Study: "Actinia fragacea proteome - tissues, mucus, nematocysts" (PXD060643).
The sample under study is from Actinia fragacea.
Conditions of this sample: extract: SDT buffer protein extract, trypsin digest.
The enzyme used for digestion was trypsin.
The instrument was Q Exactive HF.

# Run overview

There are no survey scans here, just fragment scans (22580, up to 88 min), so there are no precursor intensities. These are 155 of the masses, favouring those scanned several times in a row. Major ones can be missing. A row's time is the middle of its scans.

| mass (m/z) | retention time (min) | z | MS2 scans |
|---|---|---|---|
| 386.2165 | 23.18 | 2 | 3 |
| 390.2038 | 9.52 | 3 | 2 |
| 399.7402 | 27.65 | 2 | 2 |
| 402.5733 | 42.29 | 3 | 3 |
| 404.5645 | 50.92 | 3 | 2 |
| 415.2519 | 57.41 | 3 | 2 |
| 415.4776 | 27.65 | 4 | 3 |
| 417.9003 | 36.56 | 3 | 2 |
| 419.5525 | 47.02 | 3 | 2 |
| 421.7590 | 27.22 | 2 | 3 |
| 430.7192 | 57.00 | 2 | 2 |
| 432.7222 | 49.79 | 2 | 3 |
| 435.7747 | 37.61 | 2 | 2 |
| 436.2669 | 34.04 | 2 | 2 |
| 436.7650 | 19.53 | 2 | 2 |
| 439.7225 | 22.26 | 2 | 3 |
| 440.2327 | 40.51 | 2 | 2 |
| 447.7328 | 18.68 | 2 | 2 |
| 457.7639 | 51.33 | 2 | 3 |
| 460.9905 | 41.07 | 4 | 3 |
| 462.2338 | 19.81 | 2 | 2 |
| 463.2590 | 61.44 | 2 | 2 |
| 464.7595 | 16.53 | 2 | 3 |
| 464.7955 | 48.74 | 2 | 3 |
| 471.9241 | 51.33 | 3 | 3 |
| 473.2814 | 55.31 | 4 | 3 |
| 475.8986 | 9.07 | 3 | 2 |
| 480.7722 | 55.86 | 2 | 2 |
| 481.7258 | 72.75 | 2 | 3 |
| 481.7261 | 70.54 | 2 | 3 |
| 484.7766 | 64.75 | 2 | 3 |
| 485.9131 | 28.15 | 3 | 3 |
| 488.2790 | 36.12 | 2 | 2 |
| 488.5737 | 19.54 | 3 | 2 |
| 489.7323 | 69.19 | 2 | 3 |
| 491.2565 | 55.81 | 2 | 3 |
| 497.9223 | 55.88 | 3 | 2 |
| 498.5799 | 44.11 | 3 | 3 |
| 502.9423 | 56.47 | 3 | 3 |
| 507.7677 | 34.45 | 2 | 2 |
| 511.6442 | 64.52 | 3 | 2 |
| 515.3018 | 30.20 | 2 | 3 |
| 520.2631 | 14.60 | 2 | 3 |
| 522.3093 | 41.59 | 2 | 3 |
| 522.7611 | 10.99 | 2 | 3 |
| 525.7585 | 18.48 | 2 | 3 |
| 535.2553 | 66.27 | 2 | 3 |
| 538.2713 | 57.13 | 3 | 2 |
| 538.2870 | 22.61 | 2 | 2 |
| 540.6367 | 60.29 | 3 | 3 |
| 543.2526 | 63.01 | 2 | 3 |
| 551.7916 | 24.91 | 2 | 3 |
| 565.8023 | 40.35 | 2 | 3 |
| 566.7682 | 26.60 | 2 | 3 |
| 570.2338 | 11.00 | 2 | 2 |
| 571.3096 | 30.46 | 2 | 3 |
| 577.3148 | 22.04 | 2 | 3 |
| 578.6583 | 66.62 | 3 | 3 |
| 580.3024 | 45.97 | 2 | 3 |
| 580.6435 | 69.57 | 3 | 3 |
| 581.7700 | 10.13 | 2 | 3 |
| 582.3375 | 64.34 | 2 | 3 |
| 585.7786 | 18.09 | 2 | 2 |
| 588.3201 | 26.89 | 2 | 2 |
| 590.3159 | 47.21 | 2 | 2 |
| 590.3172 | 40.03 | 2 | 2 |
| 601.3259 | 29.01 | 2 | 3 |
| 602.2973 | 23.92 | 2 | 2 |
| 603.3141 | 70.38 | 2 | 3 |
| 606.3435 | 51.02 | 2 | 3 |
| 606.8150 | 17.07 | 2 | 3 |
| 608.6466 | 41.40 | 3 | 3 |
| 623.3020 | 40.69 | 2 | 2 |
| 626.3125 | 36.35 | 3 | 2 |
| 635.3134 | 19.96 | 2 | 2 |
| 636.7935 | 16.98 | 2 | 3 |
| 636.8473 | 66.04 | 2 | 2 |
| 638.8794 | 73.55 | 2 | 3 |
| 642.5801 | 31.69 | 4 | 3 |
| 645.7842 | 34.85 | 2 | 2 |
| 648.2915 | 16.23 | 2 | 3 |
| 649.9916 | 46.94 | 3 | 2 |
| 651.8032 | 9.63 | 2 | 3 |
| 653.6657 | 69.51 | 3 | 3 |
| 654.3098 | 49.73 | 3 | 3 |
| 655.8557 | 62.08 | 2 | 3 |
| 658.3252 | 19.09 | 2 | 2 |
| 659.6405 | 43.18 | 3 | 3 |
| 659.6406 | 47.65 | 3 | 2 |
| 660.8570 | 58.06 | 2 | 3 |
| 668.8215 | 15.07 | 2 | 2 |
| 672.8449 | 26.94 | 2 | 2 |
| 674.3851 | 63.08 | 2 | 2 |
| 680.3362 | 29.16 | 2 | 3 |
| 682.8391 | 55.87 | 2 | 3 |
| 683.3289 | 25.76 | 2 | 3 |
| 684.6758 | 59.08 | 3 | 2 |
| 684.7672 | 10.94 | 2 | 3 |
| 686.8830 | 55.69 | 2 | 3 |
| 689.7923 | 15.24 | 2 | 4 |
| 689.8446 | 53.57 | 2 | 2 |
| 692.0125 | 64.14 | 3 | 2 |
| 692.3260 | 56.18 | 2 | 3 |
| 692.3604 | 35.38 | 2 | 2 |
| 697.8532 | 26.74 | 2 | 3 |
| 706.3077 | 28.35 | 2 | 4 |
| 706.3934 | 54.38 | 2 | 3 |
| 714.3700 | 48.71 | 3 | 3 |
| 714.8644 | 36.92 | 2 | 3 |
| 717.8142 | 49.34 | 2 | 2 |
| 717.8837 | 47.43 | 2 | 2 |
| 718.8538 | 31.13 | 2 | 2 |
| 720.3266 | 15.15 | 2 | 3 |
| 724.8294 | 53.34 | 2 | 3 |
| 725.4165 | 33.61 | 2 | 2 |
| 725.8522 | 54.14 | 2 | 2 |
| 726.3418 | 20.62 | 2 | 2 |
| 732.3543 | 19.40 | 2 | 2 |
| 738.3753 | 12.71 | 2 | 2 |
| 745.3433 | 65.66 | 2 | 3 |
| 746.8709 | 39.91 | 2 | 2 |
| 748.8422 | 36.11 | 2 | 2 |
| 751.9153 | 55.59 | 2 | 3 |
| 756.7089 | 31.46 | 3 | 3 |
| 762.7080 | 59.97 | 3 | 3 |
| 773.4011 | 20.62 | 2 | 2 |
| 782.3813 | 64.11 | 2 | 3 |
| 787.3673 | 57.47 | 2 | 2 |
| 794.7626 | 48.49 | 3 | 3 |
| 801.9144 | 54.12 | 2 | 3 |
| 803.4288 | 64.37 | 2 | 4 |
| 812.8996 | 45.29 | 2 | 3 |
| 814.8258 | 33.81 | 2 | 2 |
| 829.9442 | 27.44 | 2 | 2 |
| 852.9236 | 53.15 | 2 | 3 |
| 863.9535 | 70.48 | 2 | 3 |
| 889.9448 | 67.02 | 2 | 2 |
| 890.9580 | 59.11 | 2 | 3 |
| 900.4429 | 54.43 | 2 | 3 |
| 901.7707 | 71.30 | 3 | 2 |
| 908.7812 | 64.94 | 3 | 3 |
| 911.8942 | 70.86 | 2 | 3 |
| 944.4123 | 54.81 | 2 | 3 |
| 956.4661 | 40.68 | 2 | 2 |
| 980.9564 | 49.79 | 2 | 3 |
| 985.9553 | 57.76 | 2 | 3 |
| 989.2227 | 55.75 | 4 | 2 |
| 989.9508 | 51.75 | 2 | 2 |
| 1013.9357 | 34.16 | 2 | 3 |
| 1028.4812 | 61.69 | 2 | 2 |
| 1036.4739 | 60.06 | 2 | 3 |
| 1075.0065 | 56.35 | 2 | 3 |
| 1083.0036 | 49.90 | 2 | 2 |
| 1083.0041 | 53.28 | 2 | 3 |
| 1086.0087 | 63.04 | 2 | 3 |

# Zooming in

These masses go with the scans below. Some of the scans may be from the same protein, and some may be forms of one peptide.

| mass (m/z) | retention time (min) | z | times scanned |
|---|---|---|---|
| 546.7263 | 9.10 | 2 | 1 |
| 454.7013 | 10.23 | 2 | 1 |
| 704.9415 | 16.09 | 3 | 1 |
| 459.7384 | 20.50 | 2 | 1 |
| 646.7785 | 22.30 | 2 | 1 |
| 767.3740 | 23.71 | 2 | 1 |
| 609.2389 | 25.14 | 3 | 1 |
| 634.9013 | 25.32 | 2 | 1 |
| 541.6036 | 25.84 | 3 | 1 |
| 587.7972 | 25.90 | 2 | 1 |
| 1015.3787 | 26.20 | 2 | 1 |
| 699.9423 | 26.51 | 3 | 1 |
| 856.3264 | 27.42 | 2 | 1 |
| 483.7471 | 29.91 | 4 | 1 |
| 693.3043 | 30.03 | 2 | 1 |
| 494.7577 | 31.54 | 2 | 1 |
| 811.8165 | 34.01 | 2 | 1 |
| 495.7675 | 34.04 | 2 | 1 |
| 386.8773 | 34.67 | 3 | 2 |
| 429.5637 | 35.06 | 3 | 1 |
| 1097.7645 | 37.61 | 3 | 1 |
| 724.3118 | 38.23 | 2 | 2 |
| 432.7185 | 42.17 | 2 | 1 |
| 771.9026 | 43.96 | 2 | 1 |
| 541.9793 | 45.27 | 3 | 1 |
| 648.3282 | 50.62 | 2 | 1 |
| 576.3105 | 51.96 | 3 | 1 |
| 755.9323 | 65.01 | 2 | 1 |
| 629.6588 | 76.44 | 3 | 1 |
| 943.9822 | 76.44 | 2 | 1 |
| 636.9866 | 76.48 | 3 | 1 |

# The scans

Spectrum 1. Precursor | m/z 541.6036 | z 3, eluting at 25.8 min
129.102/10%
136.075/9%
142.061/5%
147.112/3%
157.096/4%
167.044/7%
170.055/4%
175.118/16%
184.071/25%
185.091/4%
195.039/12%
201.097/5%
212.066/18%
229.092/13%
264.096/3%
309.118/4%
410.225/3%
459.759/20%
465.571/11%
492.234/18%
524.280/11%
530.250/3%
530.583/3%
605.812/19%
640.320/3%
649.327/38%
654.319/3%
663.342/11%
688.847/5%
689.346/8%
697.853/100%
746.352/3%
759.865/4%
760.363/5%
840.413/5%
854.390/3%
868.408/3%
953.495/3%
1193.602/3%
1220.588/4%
First choice: NNPSYEVRPVYER 99%
Ions assigned:
136.075 → Y immonium
157.096 → internal-PS-CO
175.118 → y1
185.091 → internal-PS
201.097 → a2
212.066 → b2-NH3
229.092 → b2
309.118 → b3-NH3
410.225 → y6++
459.759 → y7++
465.571 → y11+++
524.280 → y8++
605.812 → y9++
640.320 → y10-H2O++
649.327 → y10++
663.342 → y5
688.847 → y11-H2O++
689.346 → y11-NH3++
697.853 → y11++

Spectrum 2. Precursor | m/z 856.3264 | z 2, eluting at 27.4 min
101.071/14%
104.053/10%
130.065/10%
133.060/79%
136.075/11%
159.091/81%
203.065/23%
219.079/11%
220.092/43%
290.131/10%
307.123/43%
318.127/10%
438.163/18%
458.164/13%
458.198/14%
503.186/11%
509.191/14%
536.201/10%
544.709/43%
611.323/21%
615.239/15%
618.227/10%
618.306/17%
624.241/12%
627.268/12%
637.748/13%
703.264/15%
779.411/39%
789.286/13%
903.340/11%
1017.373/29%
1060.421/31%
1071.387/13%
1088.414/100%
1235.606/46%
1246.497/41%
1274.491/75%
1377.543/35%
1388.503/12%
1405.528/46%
First choice: DRGEC(+57.02)GNNNAWMSSN 90%
Ions assigned:
104.053 → M immonium
133.060 → y1
159.091 → W immonium
203.065 → y2-NH3
219.079 → internal-MS
220.092 → y2
290.131 → internal-WM-CO
307.123 → y3
318.127 → internal-WM
438.163 → y4
458.198 → b4
509.191 → b9++
536.201 → b10-NH3++
544.709 → b10++
618.227 → b5
624.241 → y5
637.748 → b11++
703.264 → b12++
789.286 → b7
903.340 → b8
1017.373 → b9
1060.421 → a10
1071.387 → b10-NH3
1088.414 → b10
1246.497 → a11
1274.491 → b11
1377.543 → a12
1388.503 → b12-NH3
1405.528 → b12

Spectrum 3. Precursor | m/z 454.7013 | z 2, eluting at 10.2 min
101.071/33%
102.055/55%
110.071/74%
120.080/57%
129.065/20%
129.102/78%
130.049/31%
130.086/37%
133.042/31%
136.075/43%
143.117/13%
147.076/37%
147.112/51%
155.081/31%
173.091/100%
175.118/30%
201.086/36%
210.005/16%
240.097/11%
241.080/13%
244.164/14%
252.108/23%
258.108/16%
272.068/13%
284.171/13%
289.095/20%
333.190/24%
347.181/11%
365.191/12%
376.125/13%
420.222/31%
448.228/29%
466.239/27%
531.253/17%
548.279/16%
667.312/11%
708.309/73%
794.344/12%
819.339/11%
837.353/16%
First choice: AEC(+57.02)QSWK 99%
Ions assigned:
101.071 → Q immonium
102.055 → E immonium
129.102 → y1-H2O
130.086 → y1-NH3
133.042 → C(cam) immonium
147.112 → y1
173.091 → a2
201.086 → b2
333.190 → y2
376.125 → internal-C(+57.02)QS
420.222 → y3
531.253 → y4-NH3
548.279 → y4
708.309 → y5
819.339 → y6-H2O
837.353 → y6

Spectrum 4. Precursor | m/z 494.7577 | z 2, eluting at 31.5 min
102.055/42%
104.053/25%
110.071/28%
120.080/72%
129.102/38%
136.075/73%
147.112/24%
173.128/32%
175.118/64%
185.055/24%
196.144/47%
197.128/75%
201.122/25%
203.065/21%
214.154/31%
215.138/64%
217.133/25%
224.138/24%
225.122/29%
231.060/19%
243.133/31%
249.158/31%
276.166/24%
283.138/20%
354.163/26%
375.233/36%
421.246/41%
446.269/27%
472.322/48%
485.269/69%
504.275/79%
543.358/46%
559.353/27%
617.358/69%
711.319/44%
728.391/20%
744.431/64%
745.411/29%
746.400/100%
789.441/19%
First choice: DDNTAALLR 80%
Ions assigned:
175.118 → y1
203.065 → a2
231.060 → b2
472.322 → y4
543.358 → y5

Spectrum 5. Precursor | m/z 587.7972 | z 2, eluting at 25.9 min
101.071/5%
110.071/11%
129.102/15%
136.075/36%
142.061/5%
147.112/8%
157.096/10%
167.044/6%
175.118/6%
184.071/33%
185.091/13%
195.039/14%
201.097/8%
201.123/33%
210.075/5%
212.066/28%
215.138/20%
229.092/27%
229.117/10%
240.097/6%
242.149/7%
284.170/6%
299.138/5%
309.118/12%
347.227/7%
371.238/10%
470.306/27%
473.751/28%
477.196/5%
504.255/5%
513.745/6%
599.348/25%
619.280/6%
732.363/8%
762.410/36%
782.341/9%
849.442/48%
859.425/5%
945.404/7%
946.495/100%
Relative to scan 1, this peptide measures about 448.21 Da lighter. Recurring here: scan 1's b2. Moved by the same mass, divided by the ion's charge: that scan's y5 to 215.138 (y2 here), y11++ to 473.751 (y8++ here).
First choice: NNPSYEVRPV 99%
Ions assigned:
136.075 → Y immonium
157.096 → internal-PS-CO
185.091 → internal-PS
201.097 → a2
201.123 → internal-EV-CO
212.066 → b2-NH3
215.138 → y2
229.092 → b2
229.117 → internal-EV
309.118 → b3-NH3
371.238 → y3
470.306 → y4
473.751 → y8++
477.196 → internal-PSYE
599.348 → y5
732.363 → internal-PSYEVR
762.410 → y6
849.442 → y7
946.495 → y8

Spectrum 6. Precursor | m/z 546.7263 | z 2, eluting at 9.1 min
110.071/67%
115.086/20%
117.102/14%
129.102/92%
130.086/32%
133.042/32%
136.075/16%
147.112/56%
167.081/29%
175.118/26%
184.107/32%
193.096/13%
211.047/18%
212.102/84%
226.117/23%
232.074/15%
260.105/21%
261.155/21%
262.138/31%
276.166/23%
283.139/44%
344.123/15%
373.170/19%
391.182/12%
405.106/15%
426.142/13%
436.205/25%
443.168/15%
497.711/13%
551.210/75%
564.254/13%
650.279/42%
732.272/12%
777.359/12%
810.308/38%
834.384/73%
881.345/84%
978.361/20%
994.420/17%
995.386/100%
First choice: PNAC(+57.02)VC(+57.02)EDK 99%
Ions assigned:
129.102 → y1-H2O
130.086 → y1-NH3
133.042 → C(cam) immonium
147.112 → y1
184.107 → a2
212.102 → b2
232.074 → internal-AC(+57.02)
260.105 → internal-C(+57.02)V
262.138 → y2
283.139 → b3
373.170 → y3-H2O
391.182 → y3
405.106 → internal-C(+57.02)ED
426.142 → b4-NH3
443.168 → b4
551.210 → y4
650.279 → y5
810.308 → y6
881.345 → y7
978.361 → y8-NH3
995.386 → y8

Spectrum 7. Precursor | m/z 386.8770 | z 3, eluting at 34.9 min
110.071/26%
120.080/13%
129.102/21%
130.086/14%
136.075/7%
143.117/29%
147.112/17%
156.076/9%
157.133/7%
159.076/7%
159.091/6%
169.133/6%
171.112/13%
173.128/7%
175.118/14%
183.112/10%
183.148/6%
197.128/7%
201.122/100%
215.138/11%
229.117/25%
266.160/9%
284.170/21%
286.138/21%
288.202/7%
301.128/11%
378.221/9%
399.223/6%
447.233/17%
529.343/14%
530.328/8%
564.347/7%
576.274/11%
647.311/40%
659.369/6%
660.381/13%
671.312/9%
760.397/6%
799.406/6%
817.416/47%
First choice: IDIGIAEYHK 99%
Ions assigned:
110.071 → H immonium
129.102 → y1-H2O
130.086 → y1-NH3
136.075 → Y immonium
143.117 → internal-IG-CO
147.112 → y1
171.112 → internal-IG
201.122 → a2
229.117 → b2
266.160 → y2-H2O
284.170 → y2
286.138 → internal-DIG
301.128 → internal-YH
399.223 → b4
447.233 → y3
576.274 → y4
647.311 → y5
760.397 → y6
799.406 → y7-H2O
817.416 → y7

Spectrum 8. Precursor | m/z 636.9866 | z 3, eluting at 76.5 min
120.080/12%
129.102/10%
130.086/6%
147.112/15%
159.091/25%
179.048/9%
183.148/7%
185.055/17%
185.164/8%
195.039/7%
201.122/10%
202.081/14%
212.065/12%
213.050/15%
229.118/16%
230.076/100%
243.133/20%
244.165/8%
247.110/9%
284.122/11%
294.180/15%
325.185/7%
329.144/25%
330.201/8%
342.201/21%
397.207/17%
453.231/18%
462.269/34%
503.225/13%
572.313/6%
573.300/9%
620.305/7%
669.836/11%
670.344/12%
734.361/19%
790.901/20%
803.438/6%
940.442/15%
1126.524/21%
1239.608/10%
First choice: DNVIEVLWDNVQPAFK, carrying a sodium ion in place of a proton (+21.982 Da) at an undetermined site 90%
Ions assigned:
120.080 → F immonium
129.102 → y1-H2O
130.086 → y1-NH3
147.112 → y1
159.091 → W immonium
201.122 → internal-EV-CO
202.081 → a2
212.065 → b2-H2O
213.050 → b2-NH3
229.118 → internal-EV
230.076 → b2
243.133 → internal-IE
294.180 → y2
325.185 → internal-VQP
329.144 → b3
342.201 → internal-VIE
462.269 → y4
573.300 → y5-NH3
620.305 → y10++
669.836 → y11++
734.361 → y12++
790.901 → y13++
803.438 → y7
940.442 → y8
1126.524 → y9
1239.608 → y10

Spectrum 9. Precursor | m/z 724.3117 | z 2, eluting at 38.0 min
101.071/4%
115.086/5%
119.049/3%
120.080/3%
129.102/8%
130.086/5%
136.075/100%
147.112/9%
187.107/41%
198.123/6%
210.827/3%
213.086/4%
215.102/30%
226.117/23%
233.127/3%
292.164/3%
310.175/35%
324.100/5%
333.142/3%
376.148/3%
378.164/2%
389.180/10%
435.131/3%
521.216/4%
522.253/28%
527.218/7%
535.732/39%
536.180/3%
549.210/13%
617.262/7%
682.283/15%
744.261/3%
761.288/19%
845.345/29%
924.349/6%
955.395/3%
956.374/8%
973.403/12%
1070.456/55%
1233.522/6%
First choice: DVYPQYC(+57.02)PDYK 99%
Ions assigned:
101.071 → Q immonium
129.102 → y1-H2O
130.086 → y1-NH3
136.075 → Y immonium
147.112 → y1
187.107 → a2
198.123 → internal-PQ-CO
213.086 → internal-PD
215.102 → b2
226.117 → internal-PQ
292.164 → y2-H2O
310.175 → y2
324.100 → internal-YC(+57.02)
376.148 → internal-PDY
378.164 → b3
389.180 → internal-YPQ
522.253 → y4
527.218 → y8-NH3++
535.732 → y8++
536.180 → internal-YC(+57.02)PD
549.210 → internal-PQYC(+57.02)
617.262 → y9++
682.283 → y5
761.288 → internal-PQYC(+57.02)PD
845.345 → y6
955.395 → y7-H2O
956.374 → y7-NH3
973.403 → y7
1070.456 → y8
1233.522 → y9

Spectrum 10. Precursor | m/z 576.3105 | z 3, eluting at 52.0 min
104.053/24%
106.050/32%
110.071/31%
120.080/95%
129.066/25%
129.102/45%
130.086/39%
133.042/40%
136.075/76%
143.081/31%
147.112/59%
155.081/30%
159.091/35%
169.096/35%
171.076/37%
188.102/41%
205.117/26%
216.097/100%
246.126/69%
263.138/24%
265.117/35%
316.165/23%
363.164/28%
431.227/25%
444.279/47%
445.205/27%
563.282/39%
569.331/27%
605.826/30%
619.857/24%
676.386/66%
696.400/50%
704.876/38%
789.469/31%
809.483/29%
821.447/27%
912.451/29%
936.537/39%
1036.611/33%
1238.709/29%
First choice: NTC(+57.02)ITTGGLLHLEGLK 90%
Ions assigned:
110.071 → H immonium
129.102 → y1-H2O
130.086 → y1-NH3
133.042 → C(cam) immonium
147.112 → y1
188.102 → a2
216.097 → b2
569.331 → y11++
619.857 → y12++
696.400 → y6
809.483 → y7
1036.611 → y10
1238.709 → y12

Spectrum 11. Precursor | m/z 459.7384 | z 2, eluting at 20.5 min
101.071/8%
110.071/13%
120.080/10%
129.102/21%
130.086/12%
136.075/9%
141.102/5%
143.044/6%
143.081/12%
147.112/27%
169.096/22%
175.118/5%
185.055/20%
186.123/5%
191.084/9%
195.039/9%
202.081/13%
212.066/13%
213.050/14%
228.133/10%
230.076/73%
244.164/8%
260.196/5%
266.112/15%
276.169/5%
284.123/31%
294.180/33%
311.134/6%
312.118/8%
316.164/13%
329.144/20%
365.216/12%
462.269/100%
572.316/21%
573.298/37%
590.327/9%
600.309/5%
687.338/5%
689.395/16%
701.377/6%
Relative to scan 8, this peptide measures about 990.48 Da lighter. Recurring here: scan 8's b2, b3, y1, y2 and y4.
First choice: DNVQPAFK 99%
Ions assigned:
101.071 → Q immonium
120.080 → F immonium
129.102 → y1-H2O
130.086 → y1-NH3
141.102 → internal-PA-CO
147.112 → y1
169.096 → internal-PA
202.081 → a2
212.066 → b2-H2O
213.050 → b2-NH3
228.133 → internal-VQ
230.076 → b2
276.169 → y2-H2O
294.180 → y2
311.134 → b3-H2O
312.118 → b3-NH3
316.164 → internal-PAF
329.144 → b3
365.216 → y3
462.269 → y4
573.298 → y5-NH3
590.327 → y5
689.395 → y6

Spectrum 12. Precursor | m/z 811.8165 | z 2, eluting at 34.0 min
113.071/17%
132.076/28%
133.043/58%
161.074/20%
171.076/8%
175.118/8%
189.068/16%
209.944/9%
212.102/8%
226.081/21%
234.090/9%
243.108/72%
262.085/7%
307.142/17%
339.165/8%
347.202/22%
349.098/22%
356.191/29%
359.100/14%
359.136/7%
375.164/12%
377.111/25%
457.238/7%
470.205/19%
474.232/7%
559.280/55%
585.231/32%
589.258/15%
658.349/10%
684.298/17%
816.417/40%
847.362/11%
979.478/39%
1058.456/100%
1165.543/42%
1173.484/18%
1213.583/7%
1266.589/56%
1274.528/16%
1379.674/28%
First choice: GMC(+57.02)TDPNYVDYC(+57.02)K 99%
Ions assigned:
133.043 → C(cam) immonium
161.074 → a2
189.068 → b2
307.142 → y2
349.098 → b3
359.100 → internal-C(+57.02)TD-H2O
375.164 → internal-PNY
377.111 → internal-C(+57.02)TD
470.205 → y3
474.232 → internal-PNYV
585.231 → y4
589.258 → internal-PNYVD
684.298 → y5
847.362 → y6
1058.456 → y8
1173.484 → y9
1274.528 → y10
Looks chimeric with: NQLTGEYGTVPDTAR (2+, m/z 811.39): y1 175.118, b2 243.108, y3 347.202, b3 356.191, b4 457.238, y5 559.280, y6 658.349, y8 816.417, y9 979.478, y11 1165.543, y12 1266.589, y13 1379.674

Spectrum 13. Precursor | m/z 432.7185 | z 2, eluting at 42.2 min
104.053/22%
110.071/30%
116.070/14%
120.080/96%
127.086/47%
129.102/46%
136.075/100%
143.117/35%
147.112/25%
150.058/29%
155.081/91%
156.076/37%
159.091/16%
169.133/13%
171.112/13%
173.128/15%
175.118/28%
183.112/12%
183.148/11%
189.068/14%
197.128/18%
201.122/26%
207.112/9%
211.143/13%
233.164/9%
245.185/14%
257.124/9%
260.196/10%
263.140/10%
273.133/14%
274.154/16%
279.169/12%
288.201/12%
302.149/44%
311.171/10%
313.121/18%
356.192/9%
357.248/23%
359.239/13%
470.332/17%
First choice: none found

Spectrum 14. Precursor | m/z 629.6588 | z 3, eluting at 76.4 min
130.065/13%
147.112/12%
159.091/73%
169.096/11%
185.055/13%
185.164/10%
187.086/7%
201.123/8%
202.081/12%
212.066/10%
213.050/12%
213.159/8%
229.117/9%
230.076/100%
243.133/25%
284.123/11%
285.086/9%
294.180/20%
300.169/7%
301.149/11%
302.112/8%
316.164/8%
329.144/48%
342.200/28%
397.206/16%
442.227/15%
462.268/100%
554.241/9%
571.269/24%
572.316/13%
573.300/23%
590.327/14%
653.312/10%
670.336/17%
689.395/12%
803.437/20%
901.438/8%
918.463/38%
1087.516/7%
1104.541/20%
Relative to scan 8, the neutral mass is about 21.98 Da lighter. The peaks in common include that scan's b2, b3, y1, y2, y4 and y7. Moved by the same mass: scan 8's y8 to 918.463, y9 to 1104.541.
First choice: DNVIEVLWDNVQPAFK 99%
Ions assigned:
147.112 → y1
159.091 → W immonium
169.096 → internal-PA
185.164 → internal-VI-CO
201.123 → internal-EV-CO
202.081 → a2
212.066 → b2-H2O
213.050 → b2-NH3
213.159 → internal-VI
229.117 → internal-EV
230.076 → b2
243.133 → internal-IE
294.180 → y2
300.169 → internal-LW
301.149 → a3
302.112 → internal-WD
316.164 → internal-PAF
329.144 → b3
342.200 → internal-VIE
442.227 → b4
462.268 → y4
554.241 → b5-NH3
571.269 → b5
573.300 → y5-NH3
590.327 → y5
653.312 → b6-NH3
670.336 → b6
689.395 → y6
803.437 → y7
901.438 → y8-NH3
918.463 → y8
1087.516 → y9-NH3
1104.541 → y9

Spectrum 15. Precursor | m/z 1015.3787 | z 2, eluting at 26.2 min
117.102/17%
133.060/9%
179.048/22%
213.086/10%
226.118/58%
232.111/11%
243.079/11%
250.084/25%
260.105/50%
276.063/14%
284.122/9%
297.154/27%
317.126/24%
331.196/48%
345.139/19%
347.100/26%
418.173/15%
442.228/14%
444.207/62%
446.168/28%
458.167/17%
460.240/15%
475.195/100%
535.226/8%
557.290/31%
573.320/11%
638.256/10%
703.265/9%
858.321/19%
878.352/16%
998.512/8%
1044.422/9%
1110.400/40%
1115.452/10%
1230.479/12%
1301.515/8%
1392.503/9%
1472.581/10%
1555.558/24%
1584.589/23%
First choice: VC(+57.02)GEPDSDC(+57.02)KDEYPQAC(+57.02) 90%
Ions assigned:
179.048 → y1
232.111 → a2
250.084 → y2
260.105 → b2
284.122 → internal-GEP
297.154 → internal-PQA
317.126 → b3
347.100 → internal-C(+57.02)GE
418.173 → a4
446.168 → b4
458.167 → y4-NH3
475.195 → y4
638.256 → y5
703.265 → internal-PDSDC(+57.02)K
1392.503 → b12
1555.558 → b13
1584.589 → y13

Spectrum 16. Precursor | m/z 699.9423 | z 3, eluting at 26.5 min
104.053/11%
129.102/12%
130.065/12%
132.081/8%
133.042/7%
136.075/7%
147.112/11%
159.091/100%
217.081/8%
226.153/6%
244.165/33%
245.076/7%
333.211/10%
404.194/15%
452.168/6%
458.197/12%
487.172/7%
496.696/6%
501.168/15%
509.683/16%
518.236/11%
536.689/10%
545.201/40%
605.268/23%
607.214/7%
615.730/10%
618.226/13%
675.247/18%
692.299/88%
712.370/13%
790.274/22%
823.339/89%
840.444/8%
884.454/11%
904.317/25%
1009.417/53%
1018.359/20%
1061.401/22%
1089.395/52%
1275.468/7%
First choice: DRGEC(+57.02)GN(+0.98)NNAWMSSNC(+57.02)PK 95%
Ions assigned:
104.053 → M immonium
129.102 → y1-H2O
133.042 → C(cam) immonium
147.112 → y1
159.091 → W immonium
226.153 → y2-H2O
244.165 → y2
404.194 → y3
458.197 → b4
496.696 → y8-NH3++
501.168 → b9-NH3++
509.683 → b9++
518.236 → y4
536.689 → b10-NH3++
545.201 → b10++
605.268 → y5
618.226 → b5
675.247 → b6
692.299 → y6
790.274 → b7
823.339 → y7
904.317 → b8
1009.417 → y8
1018.359 → b9
1061.401 → a10
1089.395 → b10
1275.468 → b11

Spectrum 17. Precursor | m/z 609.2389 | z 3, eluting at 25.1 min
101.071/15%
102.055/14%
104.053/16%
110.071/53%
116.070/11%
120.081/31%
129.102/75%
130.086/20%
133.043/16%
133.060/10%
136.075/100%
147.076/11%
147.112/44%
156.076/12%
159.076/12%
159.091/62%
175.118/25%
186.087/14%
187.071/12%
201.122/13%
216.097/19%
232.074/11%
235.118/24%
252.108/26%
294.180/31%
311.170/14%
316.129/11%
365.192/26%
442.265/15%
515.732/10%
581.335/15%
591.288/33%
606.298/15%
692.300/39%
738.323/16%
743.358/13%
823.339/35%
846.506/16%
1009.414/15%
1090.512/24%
Relative to scan 16, the neutral mass is about 272.11 Da lighter. The peaks in common include scan 16's y1, y6, y7 and y8.
First choice: GEC(+57.02)GNNNAWMSSNC(+57.02)PK 90%
Ions assigned:
102.055 → E immonium
104.053 → M immonium
129.102 → y1-H2O
130.086 → y1-NH3
133.043 → C(cam) immonium
147.112 → y1
159.076 → a2
159.091 → W immonium
187.071 → b2
692.300 → y6
823.339 → y7
1009.414 → y8

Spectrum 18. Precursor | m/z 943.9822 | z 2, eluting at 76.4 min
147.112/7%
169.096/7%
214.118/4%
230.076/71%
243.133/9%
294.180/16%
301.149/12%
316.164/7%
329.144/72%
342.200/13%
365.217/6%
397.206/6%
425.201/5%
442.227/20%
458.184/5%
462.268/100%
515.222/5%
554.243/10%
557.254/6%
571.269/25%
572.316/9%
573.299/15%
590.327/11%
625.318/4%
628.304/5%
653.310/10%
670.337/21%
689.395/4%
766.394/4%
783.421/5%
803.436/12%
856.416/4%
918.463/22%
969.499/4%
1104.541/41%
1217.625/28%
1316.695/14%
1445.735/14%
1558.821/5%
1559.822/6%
Same neutral mass as scan 14, at another charge and at about the same time. The peaks in common include scan 14's y1, y2, y4, y5, y6, y7, y8 and y9.
First choice: DNVIEVLWDNVQPAFK 99%
Ions assigned:
147.112 → y1
169.096 → internal-PA
214.118 → internal-NV
230.076 → b2
243.133 → internal-IE
294.180 → y2
301.149 → a3
316.164 → internal-PAF
329.144 → b3
342.200 → internal-VIE
365.217 → y3
425.201 → b4-NH3
442.227 → b4
462.268 → y4
515.222 → internal-WDNV
554.243 → b5-NH3
571.269 → b5
573.299 → y5-NH3
590.327 → y5
653.310 → b6-NH3
670.337 → b6
689.395 → y6
766.394 → b7-NH3
783.421 → b7
803.436 → y7
918.463 → y8
969.499 → b8
1104.541 → y9
1217.625 → y10
1316.695 → y11
1445.735 → y12
1558.821 → y13
1559.822 → y13 isotope

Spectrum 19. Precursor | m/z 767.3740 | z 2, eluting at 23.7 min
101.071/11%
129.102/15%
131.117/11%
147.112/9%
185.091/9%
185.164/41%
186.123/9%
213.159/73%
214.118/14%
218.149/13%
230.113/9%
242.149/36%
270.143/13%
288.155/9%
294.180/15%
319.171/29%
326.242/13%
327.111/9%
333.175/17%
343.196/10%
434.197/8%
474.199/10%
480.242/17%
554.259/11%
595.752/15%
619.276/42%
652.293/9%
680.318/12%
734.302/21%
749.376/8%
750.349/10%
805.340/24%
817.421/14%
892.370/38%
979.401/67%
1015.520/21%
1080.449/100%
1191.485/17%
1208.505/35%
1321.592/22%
First choice: VLLQTSSADGQDGSR 90%
Ions assigned:
101.071 → Q immonium
185.164 → a2
213.159 → b2
230.113 → internal-QT
242.149 → internal-LQ
319.171 → y3
326.242 → b3
343.196 → internal-LQT
434.197 → y4
595.752 → y12-H2O++
619.276 → y6
652.293 → y13-H2O++
734.302 → y7
805.340 → y8
892.370 → y9
979.401 → y10
1080.449 → y11
1191.485 → y12-NH3
1208.505 → y12
1321.592 → y13

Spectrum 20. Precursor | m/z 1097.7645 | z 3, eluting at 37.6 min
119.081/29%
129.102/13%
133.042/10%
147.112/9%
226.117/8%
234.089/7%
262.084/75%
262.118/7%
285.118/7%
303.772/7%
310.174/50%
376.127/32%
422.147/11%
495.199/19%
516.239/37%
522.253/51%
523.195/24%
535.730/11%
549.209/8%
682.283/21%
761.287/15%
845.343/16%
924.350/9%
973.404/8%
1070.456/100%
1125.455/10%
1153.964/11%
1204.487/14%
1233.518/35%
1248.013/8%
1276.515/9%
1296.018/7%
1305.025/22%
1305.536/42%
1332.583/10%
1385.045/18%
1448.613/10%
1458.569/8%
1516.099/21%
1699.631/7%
Relative to scan 9, this peptide measures about 1843.66 Da heavier. Recurring here: that scan's y2, y4, y5, y6, y7, y8, y8++ and y9.
First choice: TC(+57.02)NFC(+57.02)GGSTGGGGGNGDC(+57.02)KDVYPQYC(+57.02)PDYK 99%
Ions assigned:
129.102 → y1-H2O
133.042 → C(cam) immonium
147.112 → y1
226.117 → internal-PQ
234.089 → a2
262.084 → b2
262.118 → internal-NF
310.174 → y2
376.127 → b3
422.147 → internal-C(+57.02)NF
495.199 → a4
522.253 → y4
523.195 → b4
535.730 → y8++
549.209 → internal-PQYC(+57.02)
682.283 → y5
761.287 → internal-PQYC(+57.02)PD
845.343 → y6
973.404 → y7
1070.456 → y8
1125.455 → y20++
1153.964 → y21++
1204.487 → y22++
1233.518 → y9
1248.013 → y23++
1276.515 → y24++
1296.018 → y25-H2O++
1305.025 → y25++
1305.536 → y25++ isotope
1332.583 → y10
1385.045 → y26++
1458.569 → y27++

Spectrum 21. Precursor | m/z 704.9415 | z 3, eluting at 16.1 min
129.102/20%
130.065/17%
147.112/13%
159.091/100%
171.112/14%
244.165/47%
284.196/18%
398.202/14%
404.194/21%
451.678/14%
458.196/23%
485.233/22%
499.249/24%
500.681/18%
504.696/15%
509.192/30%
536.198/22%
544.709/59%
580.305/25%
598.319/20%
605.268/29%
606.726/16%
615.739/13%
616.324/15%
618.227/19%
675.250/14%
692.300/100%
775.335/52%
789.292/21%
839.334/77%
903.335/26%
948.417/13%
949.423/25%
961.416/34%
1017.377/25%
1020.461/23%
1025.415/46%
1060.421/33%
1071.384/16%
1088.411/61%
Compared with scan 16, this peptide measures about 15.00 Da heavier. Recurring here: that scan's b4, b5, b6, y1, y2, y3, y5 and y6.
First choice: DRGEC(+57.02)GNNNAWM(+15.99)SSNC(+57.02)PK 90%
Ions assigned:
129.102 → y1-H2O
147.112 → y1
159.091 → W immonium
244.165 → y2
404.194 → y3
458.196 → b4
500.681 → b9-NH3++
504.696 → y8-NH3++
509.192 → b9++
536.198 → b10-NH3++
544.709 → b10++
605.268 → y5
618.227 → b5
675.250 → b6
692.300 → y6
775.335 → y7-CH4SO
789.292 → b7
839.334 → y7
903.335 → b8
961.416 → y8-CH4SO
1017.377 → b9
1025.415 → y8
1060.421 → a10
1071.384 → b10-NH3
1088.411 → b10

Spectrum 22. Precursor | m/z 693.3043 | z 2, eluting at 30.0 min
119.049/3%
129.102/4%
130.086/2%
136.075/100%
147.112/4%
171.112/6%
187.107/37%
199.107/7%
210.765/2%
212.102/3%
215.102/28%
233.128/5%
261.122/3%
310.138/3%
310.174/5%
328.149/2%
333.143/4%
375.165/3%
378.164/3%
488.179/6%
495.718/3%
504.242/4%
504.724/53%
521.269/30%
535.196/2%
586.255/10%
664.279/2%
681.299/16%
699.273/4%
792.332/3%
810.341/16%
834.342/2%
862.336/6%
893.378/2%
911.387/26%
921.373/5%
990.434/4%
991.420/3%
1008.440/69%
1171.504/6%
First choice: DVYPTEC(+57.02)PNYK 99%
Ions assigned:
129.102 → y1-H2O
130.086 → y1-NH3
136.075 → Y immonium
147.112 → y1
171.112 → internal-PT-CO
187.107 → a2
199.107 → internal-PT
212.102 → internal-PN
215.102 → b2
233.128 → internal-YP-CO
261.122 → internal-YP
310.138 → internal-PTE-H2O
310.174 → y2
328.149 → internal-PTE
375.165 → internal-PNY
378.164 → b3
488.179 → internal-PTEC(+57.02)
495.718 → y8-H2O++
504.242 → y4-NH3
504.724 → y8++
521.269 → y4
535.196 → internal-C(+57.02)PNY
586.255 → y9++
664.279 → y5-NH3
681.299 → y5
699.273 → internal-PTEC(+57.02)PN
792.332 → y6-H2O
810.341 → y6
893.378 → y7-H2O
911.387 → y7
990.434 → y8-H2O
991.420 → y8-NH3
1008.440 → y8
1171.504 → y9

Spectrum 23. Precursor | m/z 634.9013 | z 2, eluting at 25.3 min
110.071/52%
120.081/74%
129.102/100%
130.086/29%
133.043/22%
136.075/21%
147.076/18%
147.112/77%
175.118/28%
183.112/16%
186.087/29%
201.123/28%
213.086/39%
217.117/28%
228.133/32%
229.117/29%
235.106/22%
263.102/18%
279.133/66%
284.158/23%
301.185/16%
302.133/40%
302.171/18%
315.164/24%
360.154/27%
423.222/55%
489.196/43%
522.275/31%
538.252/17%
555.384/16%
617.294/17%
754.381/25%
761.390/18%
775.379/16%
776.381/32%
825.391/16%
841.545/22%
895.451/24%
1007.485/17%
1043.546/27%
First choice: LNSLTGKPVIVK 75%
Ions assigned:
129.102 → y1-H2O
130.086 → y1-NH3
147.112 → y1
228.133 → b2
315.164 → b3
555.384 → y5
841.545 → y8

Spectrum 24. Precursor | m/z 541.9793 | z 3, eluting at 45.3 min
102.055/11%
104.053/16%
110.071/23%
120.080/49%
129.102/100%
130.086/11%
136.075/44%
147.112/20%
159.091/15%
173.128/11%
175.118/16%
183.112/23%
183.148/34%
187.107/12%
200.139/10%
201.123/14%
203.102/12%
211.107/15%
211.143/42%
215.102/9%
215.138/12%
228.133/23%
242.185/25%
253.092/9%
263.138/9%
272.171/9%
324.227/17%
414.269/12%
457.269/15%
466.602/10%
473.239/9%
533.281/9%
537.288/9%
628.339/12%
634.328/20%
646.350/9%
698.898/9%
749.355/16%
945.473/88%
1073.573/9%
First choice: LNPILKPVDTFNPR 99%
Ions assigned:
120.080 → F immonium
175.118 → y1
200.139 → a2
211.107 → b2-NH3
228.133 → b2
272.171 → y2
324.227 → internal-PIL
473.239 → y8++
533.281 → y4
537.288 → y9++
634.328 → y5
698.898 → y12++
749.355 → y6
945.473 → y8
1073.573 → y9

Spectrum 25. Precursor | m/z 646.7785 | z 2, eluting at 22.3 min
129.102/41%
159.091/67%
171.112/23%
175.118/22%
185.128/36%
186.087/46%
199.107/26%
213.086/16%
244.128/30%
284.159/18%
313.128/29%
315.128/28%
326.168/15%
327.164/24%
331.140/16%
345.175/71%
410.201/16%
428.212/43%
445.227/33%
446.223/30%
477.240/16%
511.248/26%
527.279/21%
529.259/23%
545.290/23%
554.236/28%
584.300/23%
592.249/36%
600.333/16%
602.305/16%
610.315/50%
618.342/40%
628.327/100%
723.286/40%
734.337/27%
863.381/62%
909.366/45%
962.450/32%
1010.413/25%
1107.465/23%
First choice: ANPTWMGNNC(+57.02)K 99%
Ions assigned:
129.102 → y1-H2O
159.091 → W immonium
186.087 → b2
554.236 → y9++
592.249 → y5
723.286 → y6
909.366 → y7
1010.413 → y8
1107.465 → y9

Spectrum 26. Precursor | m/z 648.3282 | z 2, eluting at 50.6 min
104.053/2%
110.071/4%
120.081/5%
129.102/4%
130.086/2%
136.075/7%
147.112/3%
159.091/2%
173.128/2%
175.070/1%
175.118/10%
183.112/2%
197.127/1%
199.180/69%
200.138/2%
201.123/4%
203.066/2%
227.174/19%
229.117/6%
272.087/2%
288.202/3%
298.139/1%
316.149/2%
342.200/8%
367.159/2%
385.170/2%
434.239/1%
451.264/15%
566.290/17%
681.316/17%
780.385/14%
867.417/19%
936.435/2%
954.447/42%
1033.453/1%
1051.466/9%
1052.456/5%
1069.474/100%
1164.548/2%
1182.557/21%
First choice: ILDSSVDDYLR 99%
Ions assigned:
136.075 → Y immonium
175.070 → internal-SS
175.118 → y1
199.180 → a2
201.123 → internal-LD-CO
203.066 → internal-DS
227.174 → b2
229.117 → internal-LD
288.202 → y2
298.139 → internal-LDS-H2O
316.149 → internal-LDS
342.200 → b3
434.239 → y3-NH3
451.264 → y3
566.290 → y4
681.316 → y5
780.385 → y6
867.417 → y7
936.435 → y8-H2O
954.447 → y8
1051.466 → y9-H2O
1052.456 → y9-NH3
1069.474 → y9
1164.548 → y10-H2O
1182.557 → y10

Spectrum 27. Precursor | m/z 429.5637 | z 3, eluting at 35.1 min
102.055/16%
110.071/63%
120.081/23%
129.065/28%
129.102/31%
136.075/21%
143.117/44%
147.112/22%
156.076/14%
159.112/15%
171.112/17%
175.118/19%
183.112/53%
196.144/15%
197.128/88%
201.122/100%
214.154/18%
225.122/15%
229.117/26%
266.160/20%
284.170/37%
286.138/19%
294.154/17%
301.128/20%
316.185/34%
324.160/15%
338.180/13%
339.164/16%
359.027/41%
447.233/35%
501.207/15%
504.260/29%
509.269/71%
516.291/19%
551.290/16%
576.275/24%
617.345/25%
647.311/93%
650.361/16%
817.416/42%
Against scan 7, the neutral mass is about 128.06 Da heavier. The peaks in common include scan 7's y1, y2, y3, y4, y5 and y7.
First choice: QIDIGIAEYHK 99%
Ions assigned:
102.055 → E immonium
110.071 → H immonium
129.102 → y1-H2O
136.075 → Y immonium
147.112 → y1
214.154 → a2
225.122 → b2-NH3
266.160 → y2-H2O
284.170 → y2
286.138 → internal-DIG
324.160 → y5++
339.164 → b3-H2O
447.233 → y3
501.207 → internal-AEYH
509.269 → b5-H2O
576.275 → y4
647.311 → y5
817.416 → y7

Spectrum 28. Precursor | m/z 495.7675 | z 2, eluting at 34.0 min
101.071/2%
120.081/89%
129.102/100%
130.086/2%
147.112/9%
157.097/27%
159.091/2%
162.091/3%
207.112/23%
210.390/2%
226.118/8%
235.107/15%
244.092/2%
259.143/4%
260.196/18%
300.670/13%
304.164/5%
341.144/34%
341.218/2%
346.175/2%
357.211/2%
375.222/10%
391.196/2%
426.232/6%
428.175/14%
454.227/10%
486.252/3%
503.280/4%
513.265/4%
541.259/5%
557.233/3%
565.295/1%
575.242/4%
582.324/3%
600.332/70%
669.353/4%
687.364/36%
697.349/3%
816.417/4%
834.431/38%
First choice: GVFSPQDIK 99%
Ions assigned:
101.071 → Q immonium
120.081 → F immonium
129.102 → a2
130.086 → y1-NH3
147.112 → y1
157.097 → b2
207.112 → internal-FS-CO
226.118 → internal-PQ
235.107 → internal-FS
244.092 → internal-QD
260.196 → y2
300.670 → y5++
304.164 → b3
341.144 → internal-PQD
357.211 → y3-H2O
375.222 → y3
391.196 → b4
428.175 → internal-SPQD
454.227 → internal-PQDI
486.252 → y4-NH3
503.280 → y4
582.324 → y5-H2O
600.332 → y5
669.353 → y6-H2O
687.364 → y6
816.417 → y7-H2O
834.431 → y7

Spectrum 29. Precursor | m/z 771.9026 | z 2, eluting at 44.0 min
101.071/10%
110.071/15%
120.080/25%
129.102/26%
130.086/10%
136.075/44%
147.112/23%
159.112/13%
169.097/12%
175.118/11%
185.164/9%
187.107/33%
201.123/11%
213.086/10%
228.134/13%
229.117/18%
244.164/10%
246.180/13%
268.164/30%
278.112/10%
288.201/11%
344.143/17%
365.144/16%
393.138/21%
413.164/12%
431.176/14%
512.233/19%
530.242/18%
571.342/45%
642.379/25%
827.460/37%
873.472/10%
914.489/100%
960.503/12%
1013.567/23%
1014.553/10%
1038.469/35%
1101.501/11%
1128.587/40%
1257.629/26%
First choice: VSVEDVSGQAPDIVK 99%
Ions assigned:
101.071 → Q immonium
129.102 → y1-H2O
130.086 → y1-NH3
147.112 → y1
159.112 → a2
169.097 → b2-H2O
187.107 → b2
201.123 → internal-VE-CO
213.086 → internal-PD
229.117 → internal-VE
246.180 → y2
268.164 → b3-H2O
344.143 → internal-VED
431.176 → internal-SVED
512.233 → b5-H2O
530.242 → b5
571.342 → y5
642.379 → y6
827.460 → y8
914.489 → y9
1013.567 → y10
1128.587 → y11
1257.629 → y12

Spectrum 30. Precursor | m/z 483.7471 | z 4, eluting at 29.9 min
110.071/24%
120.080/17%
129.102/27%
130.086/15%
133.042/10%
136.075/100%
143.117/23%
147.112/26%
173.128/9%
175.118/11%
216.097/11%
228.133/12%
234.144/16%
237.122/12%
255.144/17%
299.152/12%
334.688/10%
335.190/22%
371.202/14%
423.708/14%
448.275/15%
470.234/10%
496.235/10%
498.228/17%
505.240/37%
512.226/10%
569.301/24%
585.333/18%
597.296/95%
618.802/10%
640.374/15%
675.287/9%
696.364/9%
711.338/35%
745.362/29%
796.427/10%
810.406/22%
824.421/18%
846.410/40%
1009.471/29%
First choice: VDRPEVGGIYTC(+57.02)HLTSK 99%
Ions assigned:
110.071 → H immonium
129.102 → y1-H2O
130.086 → y1-NH3
133.042 → C(cam) immonium
136.075 → Y immonium
147.112 → y1
228.133 → internal-GGI
234.144 → y2
299.152 → b5++
335.190 → y3
371.202 → b3
423.708 → y7++
448.275 → y4
496.235 → y8-H2O++
498.228 → internal-DRPE
505.240 → y8++
512.226 → internal-TC(+57.02)HL
569.301 → a5
585.333 → y5
597.296 → b5
618.802 → y11++
696.364 → b6
745.362 → y6
810.406 → b8
846.410 → y7
1009.471 → y8

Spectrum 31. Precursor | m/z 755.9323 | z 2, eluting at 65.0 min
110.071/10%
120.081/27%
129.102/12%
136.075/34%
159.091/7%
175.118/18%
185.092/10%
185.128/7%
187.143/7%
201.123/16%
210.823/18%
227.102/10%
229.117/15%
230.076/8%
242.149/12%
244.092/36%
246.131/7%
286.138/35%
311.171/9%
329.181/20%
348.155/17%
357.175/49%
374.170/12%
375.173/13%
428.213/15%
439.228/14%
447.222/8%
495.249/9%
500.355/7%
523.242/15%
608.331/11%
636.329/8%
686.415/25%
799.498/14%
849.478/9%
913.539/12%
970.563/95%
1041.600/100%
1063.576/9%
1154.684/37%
First choice: IDGALAGNLGEVLIR 99%
Ions assigned:
175.118 → y1
185.128 → internal-AL
201.123 → a2
229.117 → b2
242.149 → internal-GAL
244.092 → internal-DGA
286.138 → b3
329.181 → a4
357.175 → b4
500.355 → y4
686.415 → y6
799.498 → y7
913.539 → y8
970.563 → y9
1041.600 → y10
1154.684 → y11

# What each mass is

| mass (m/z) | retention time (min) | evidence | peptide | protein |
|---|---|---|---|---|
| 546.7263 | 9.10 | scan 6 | PNAC(+57.02)VC(+57.02)EDK | Metalloendopeptidase (A0A6P8HBG8) |
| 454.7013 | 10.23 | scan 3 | AEC(+57.02)QSWK | Metalloendopeptidase (A0A6P8HBG8) |
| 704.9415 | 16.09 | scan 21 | DRGEC(+57.02)GNNNAWM(+15.99)SSNC(+57.02)PK | Metalloendopeptidase (A0A6P8HBG8) |
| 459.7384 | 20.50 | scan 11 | DNVQPAFK | Metalloendopeptidase (A0A6P8HBG8) |
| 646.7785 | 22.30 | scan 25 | ANPTWMGNNC(+57.02)K | Metalloendopeptidase (A0A6P8HBG8) |
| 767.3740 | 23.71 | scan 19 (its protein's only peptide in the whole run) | VLLQTSSADGQDGSR | MAR-binding filament-like protein 1 (A0A6P8HLK6) (rests on one peptide) |
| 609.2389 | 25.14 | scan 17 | GEC(+57.02)GNNNAWMSSNC(+57.02)PK | Metalloendopeptidase (A0A6P8HBG8) |
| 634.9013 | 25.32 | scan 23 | LNSLTGKPVIVK (uncertain) | Sm protein F (A0A6P8IWL6), if the peptide is right |
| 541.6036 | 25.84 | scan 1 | NNPSYEVRPVYER | Metalloendopeptidase (A0A6P8HBG8) |
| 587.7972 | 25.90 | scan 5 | NNPSYEVRPV | Metalloendopeptidase (A0A6P8HBG8) |
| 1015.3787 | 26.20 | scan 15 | VC(+57.02)GEPDSDC(+57.02)KDEYPQAC(+57.02) | Metalloendopeptidase (A0A6P8HBG8) |
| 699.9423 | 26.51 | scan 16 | DRGEC(+57.02)GN(+0.98)NNAWMSSNC(+57.02)PK | Metalloendopeptidase (A0A6P8HBG8) |
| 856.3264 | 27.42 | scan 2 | DRGEC(+57.02)GNNNAWMSSN | Metalloendopeptidase (A0A6P8HBG8) |
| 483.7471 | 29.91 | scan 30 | VDRPEVGGIYTC(+57.02)HLTSK | Uncharacterized protein LOC116305851 isoform X1 (A0A6P8IWC8) |
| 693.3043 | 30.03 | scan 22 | DVYPTEC(+57.02)PNYK | Metalloendopeptidase (A0A6P8HBG8) |
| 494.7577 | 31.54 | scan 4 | DDNTAALLR (uncertain) | Metalloendopeptidase (A0A6P8HBG8), if the peptide is right |
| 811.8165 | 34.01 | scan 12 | GMC(+57.02)TDPNYVDYC(+57.02)K | Metalloendopeptidase (A0A6P8HBG8) |
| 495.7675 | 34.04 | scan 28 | GVFSPQDIK | Metalloendopeptidase (A0A6P8HBG8) |
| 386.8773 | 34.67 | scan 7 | IDIGIAEYHK | Metalloendopeptidase (A0A6P8HBG8) |
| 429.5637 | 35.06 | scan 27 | QIDIGIAEYHK | Metalloendopeptidase (A0A6P8HBG8) |
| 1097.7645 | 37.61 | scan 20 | TC(+57.02)NFC(+57.02)GGSTGGGGGNGDC(+57.02)KDVYPQYC(+57.02)PDYK | Metalloendopeptidase (A0A6P8HBG8) |
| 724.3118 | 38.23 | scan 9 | DVYPQYC(+57.02)PDYK | Metalloendopeptidase (A0A6P8HBG8) |
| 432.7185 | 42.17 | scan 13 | unassigned | - |
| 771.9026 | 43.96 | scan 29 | VSVEDVSGQAPDIVK | Apoptosis regulator BAX-like (A0A6P8H834) |
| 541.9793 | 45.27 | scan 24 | LNPILKPVDTFNPR | Hemicentin-2-like (A0A6P8IN86) |
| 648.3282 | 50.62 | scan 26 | ILDSSVDDYLR | Metalloendopeptidase (A0A6P8HBG8) |
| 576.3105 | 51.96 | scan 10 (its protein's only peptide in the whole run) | NTC(+57.02)ITTGGLLHLEGLK | ATP synthase subunit s, mitochondrial-like isoform X1 (A0A6P8IUG5) (rests on one peptide) |
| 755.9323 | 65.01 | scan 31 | IDGALAGNLGEVLIR | Sm protein F (A0A6P8IWL6) |
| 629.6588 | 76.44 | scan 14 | DNVIEVLWDNVQPAFK | Metalloendopeptidase (A0A6P8HBG8) |
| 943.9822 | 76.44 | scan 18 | DNVIEVLWDNVQPAFK | Metalloendopeptidase (A0A6P8HBG8) |
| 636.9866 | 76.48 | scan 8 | DNVIEVLWDNVQPAFK and a sodium ion in place of a proton (+21.982 Da), position not fixed by the fragments | Metalloendopeptidase (A0A6P8HBG8) |

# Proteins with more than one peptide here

- Scans 1, 2, 3, 5, 6, 7, 8, 9, 11, 12, 14, 15, 16, 17, 18, 20, 21, 22, 25, 26, 27 and 28: 19 peptides of Metalloendopeptidase (LOC116290089, A0A6P8HBG8, Actinia tenebrosa). These scans cover residues 105-115, 117-127, 198-213, 258-279, 305-313, 315-339, 343-359, 370-380, 517-527, 548-577 and 580-592 of its 602 residues. Scan 4 may belong here too.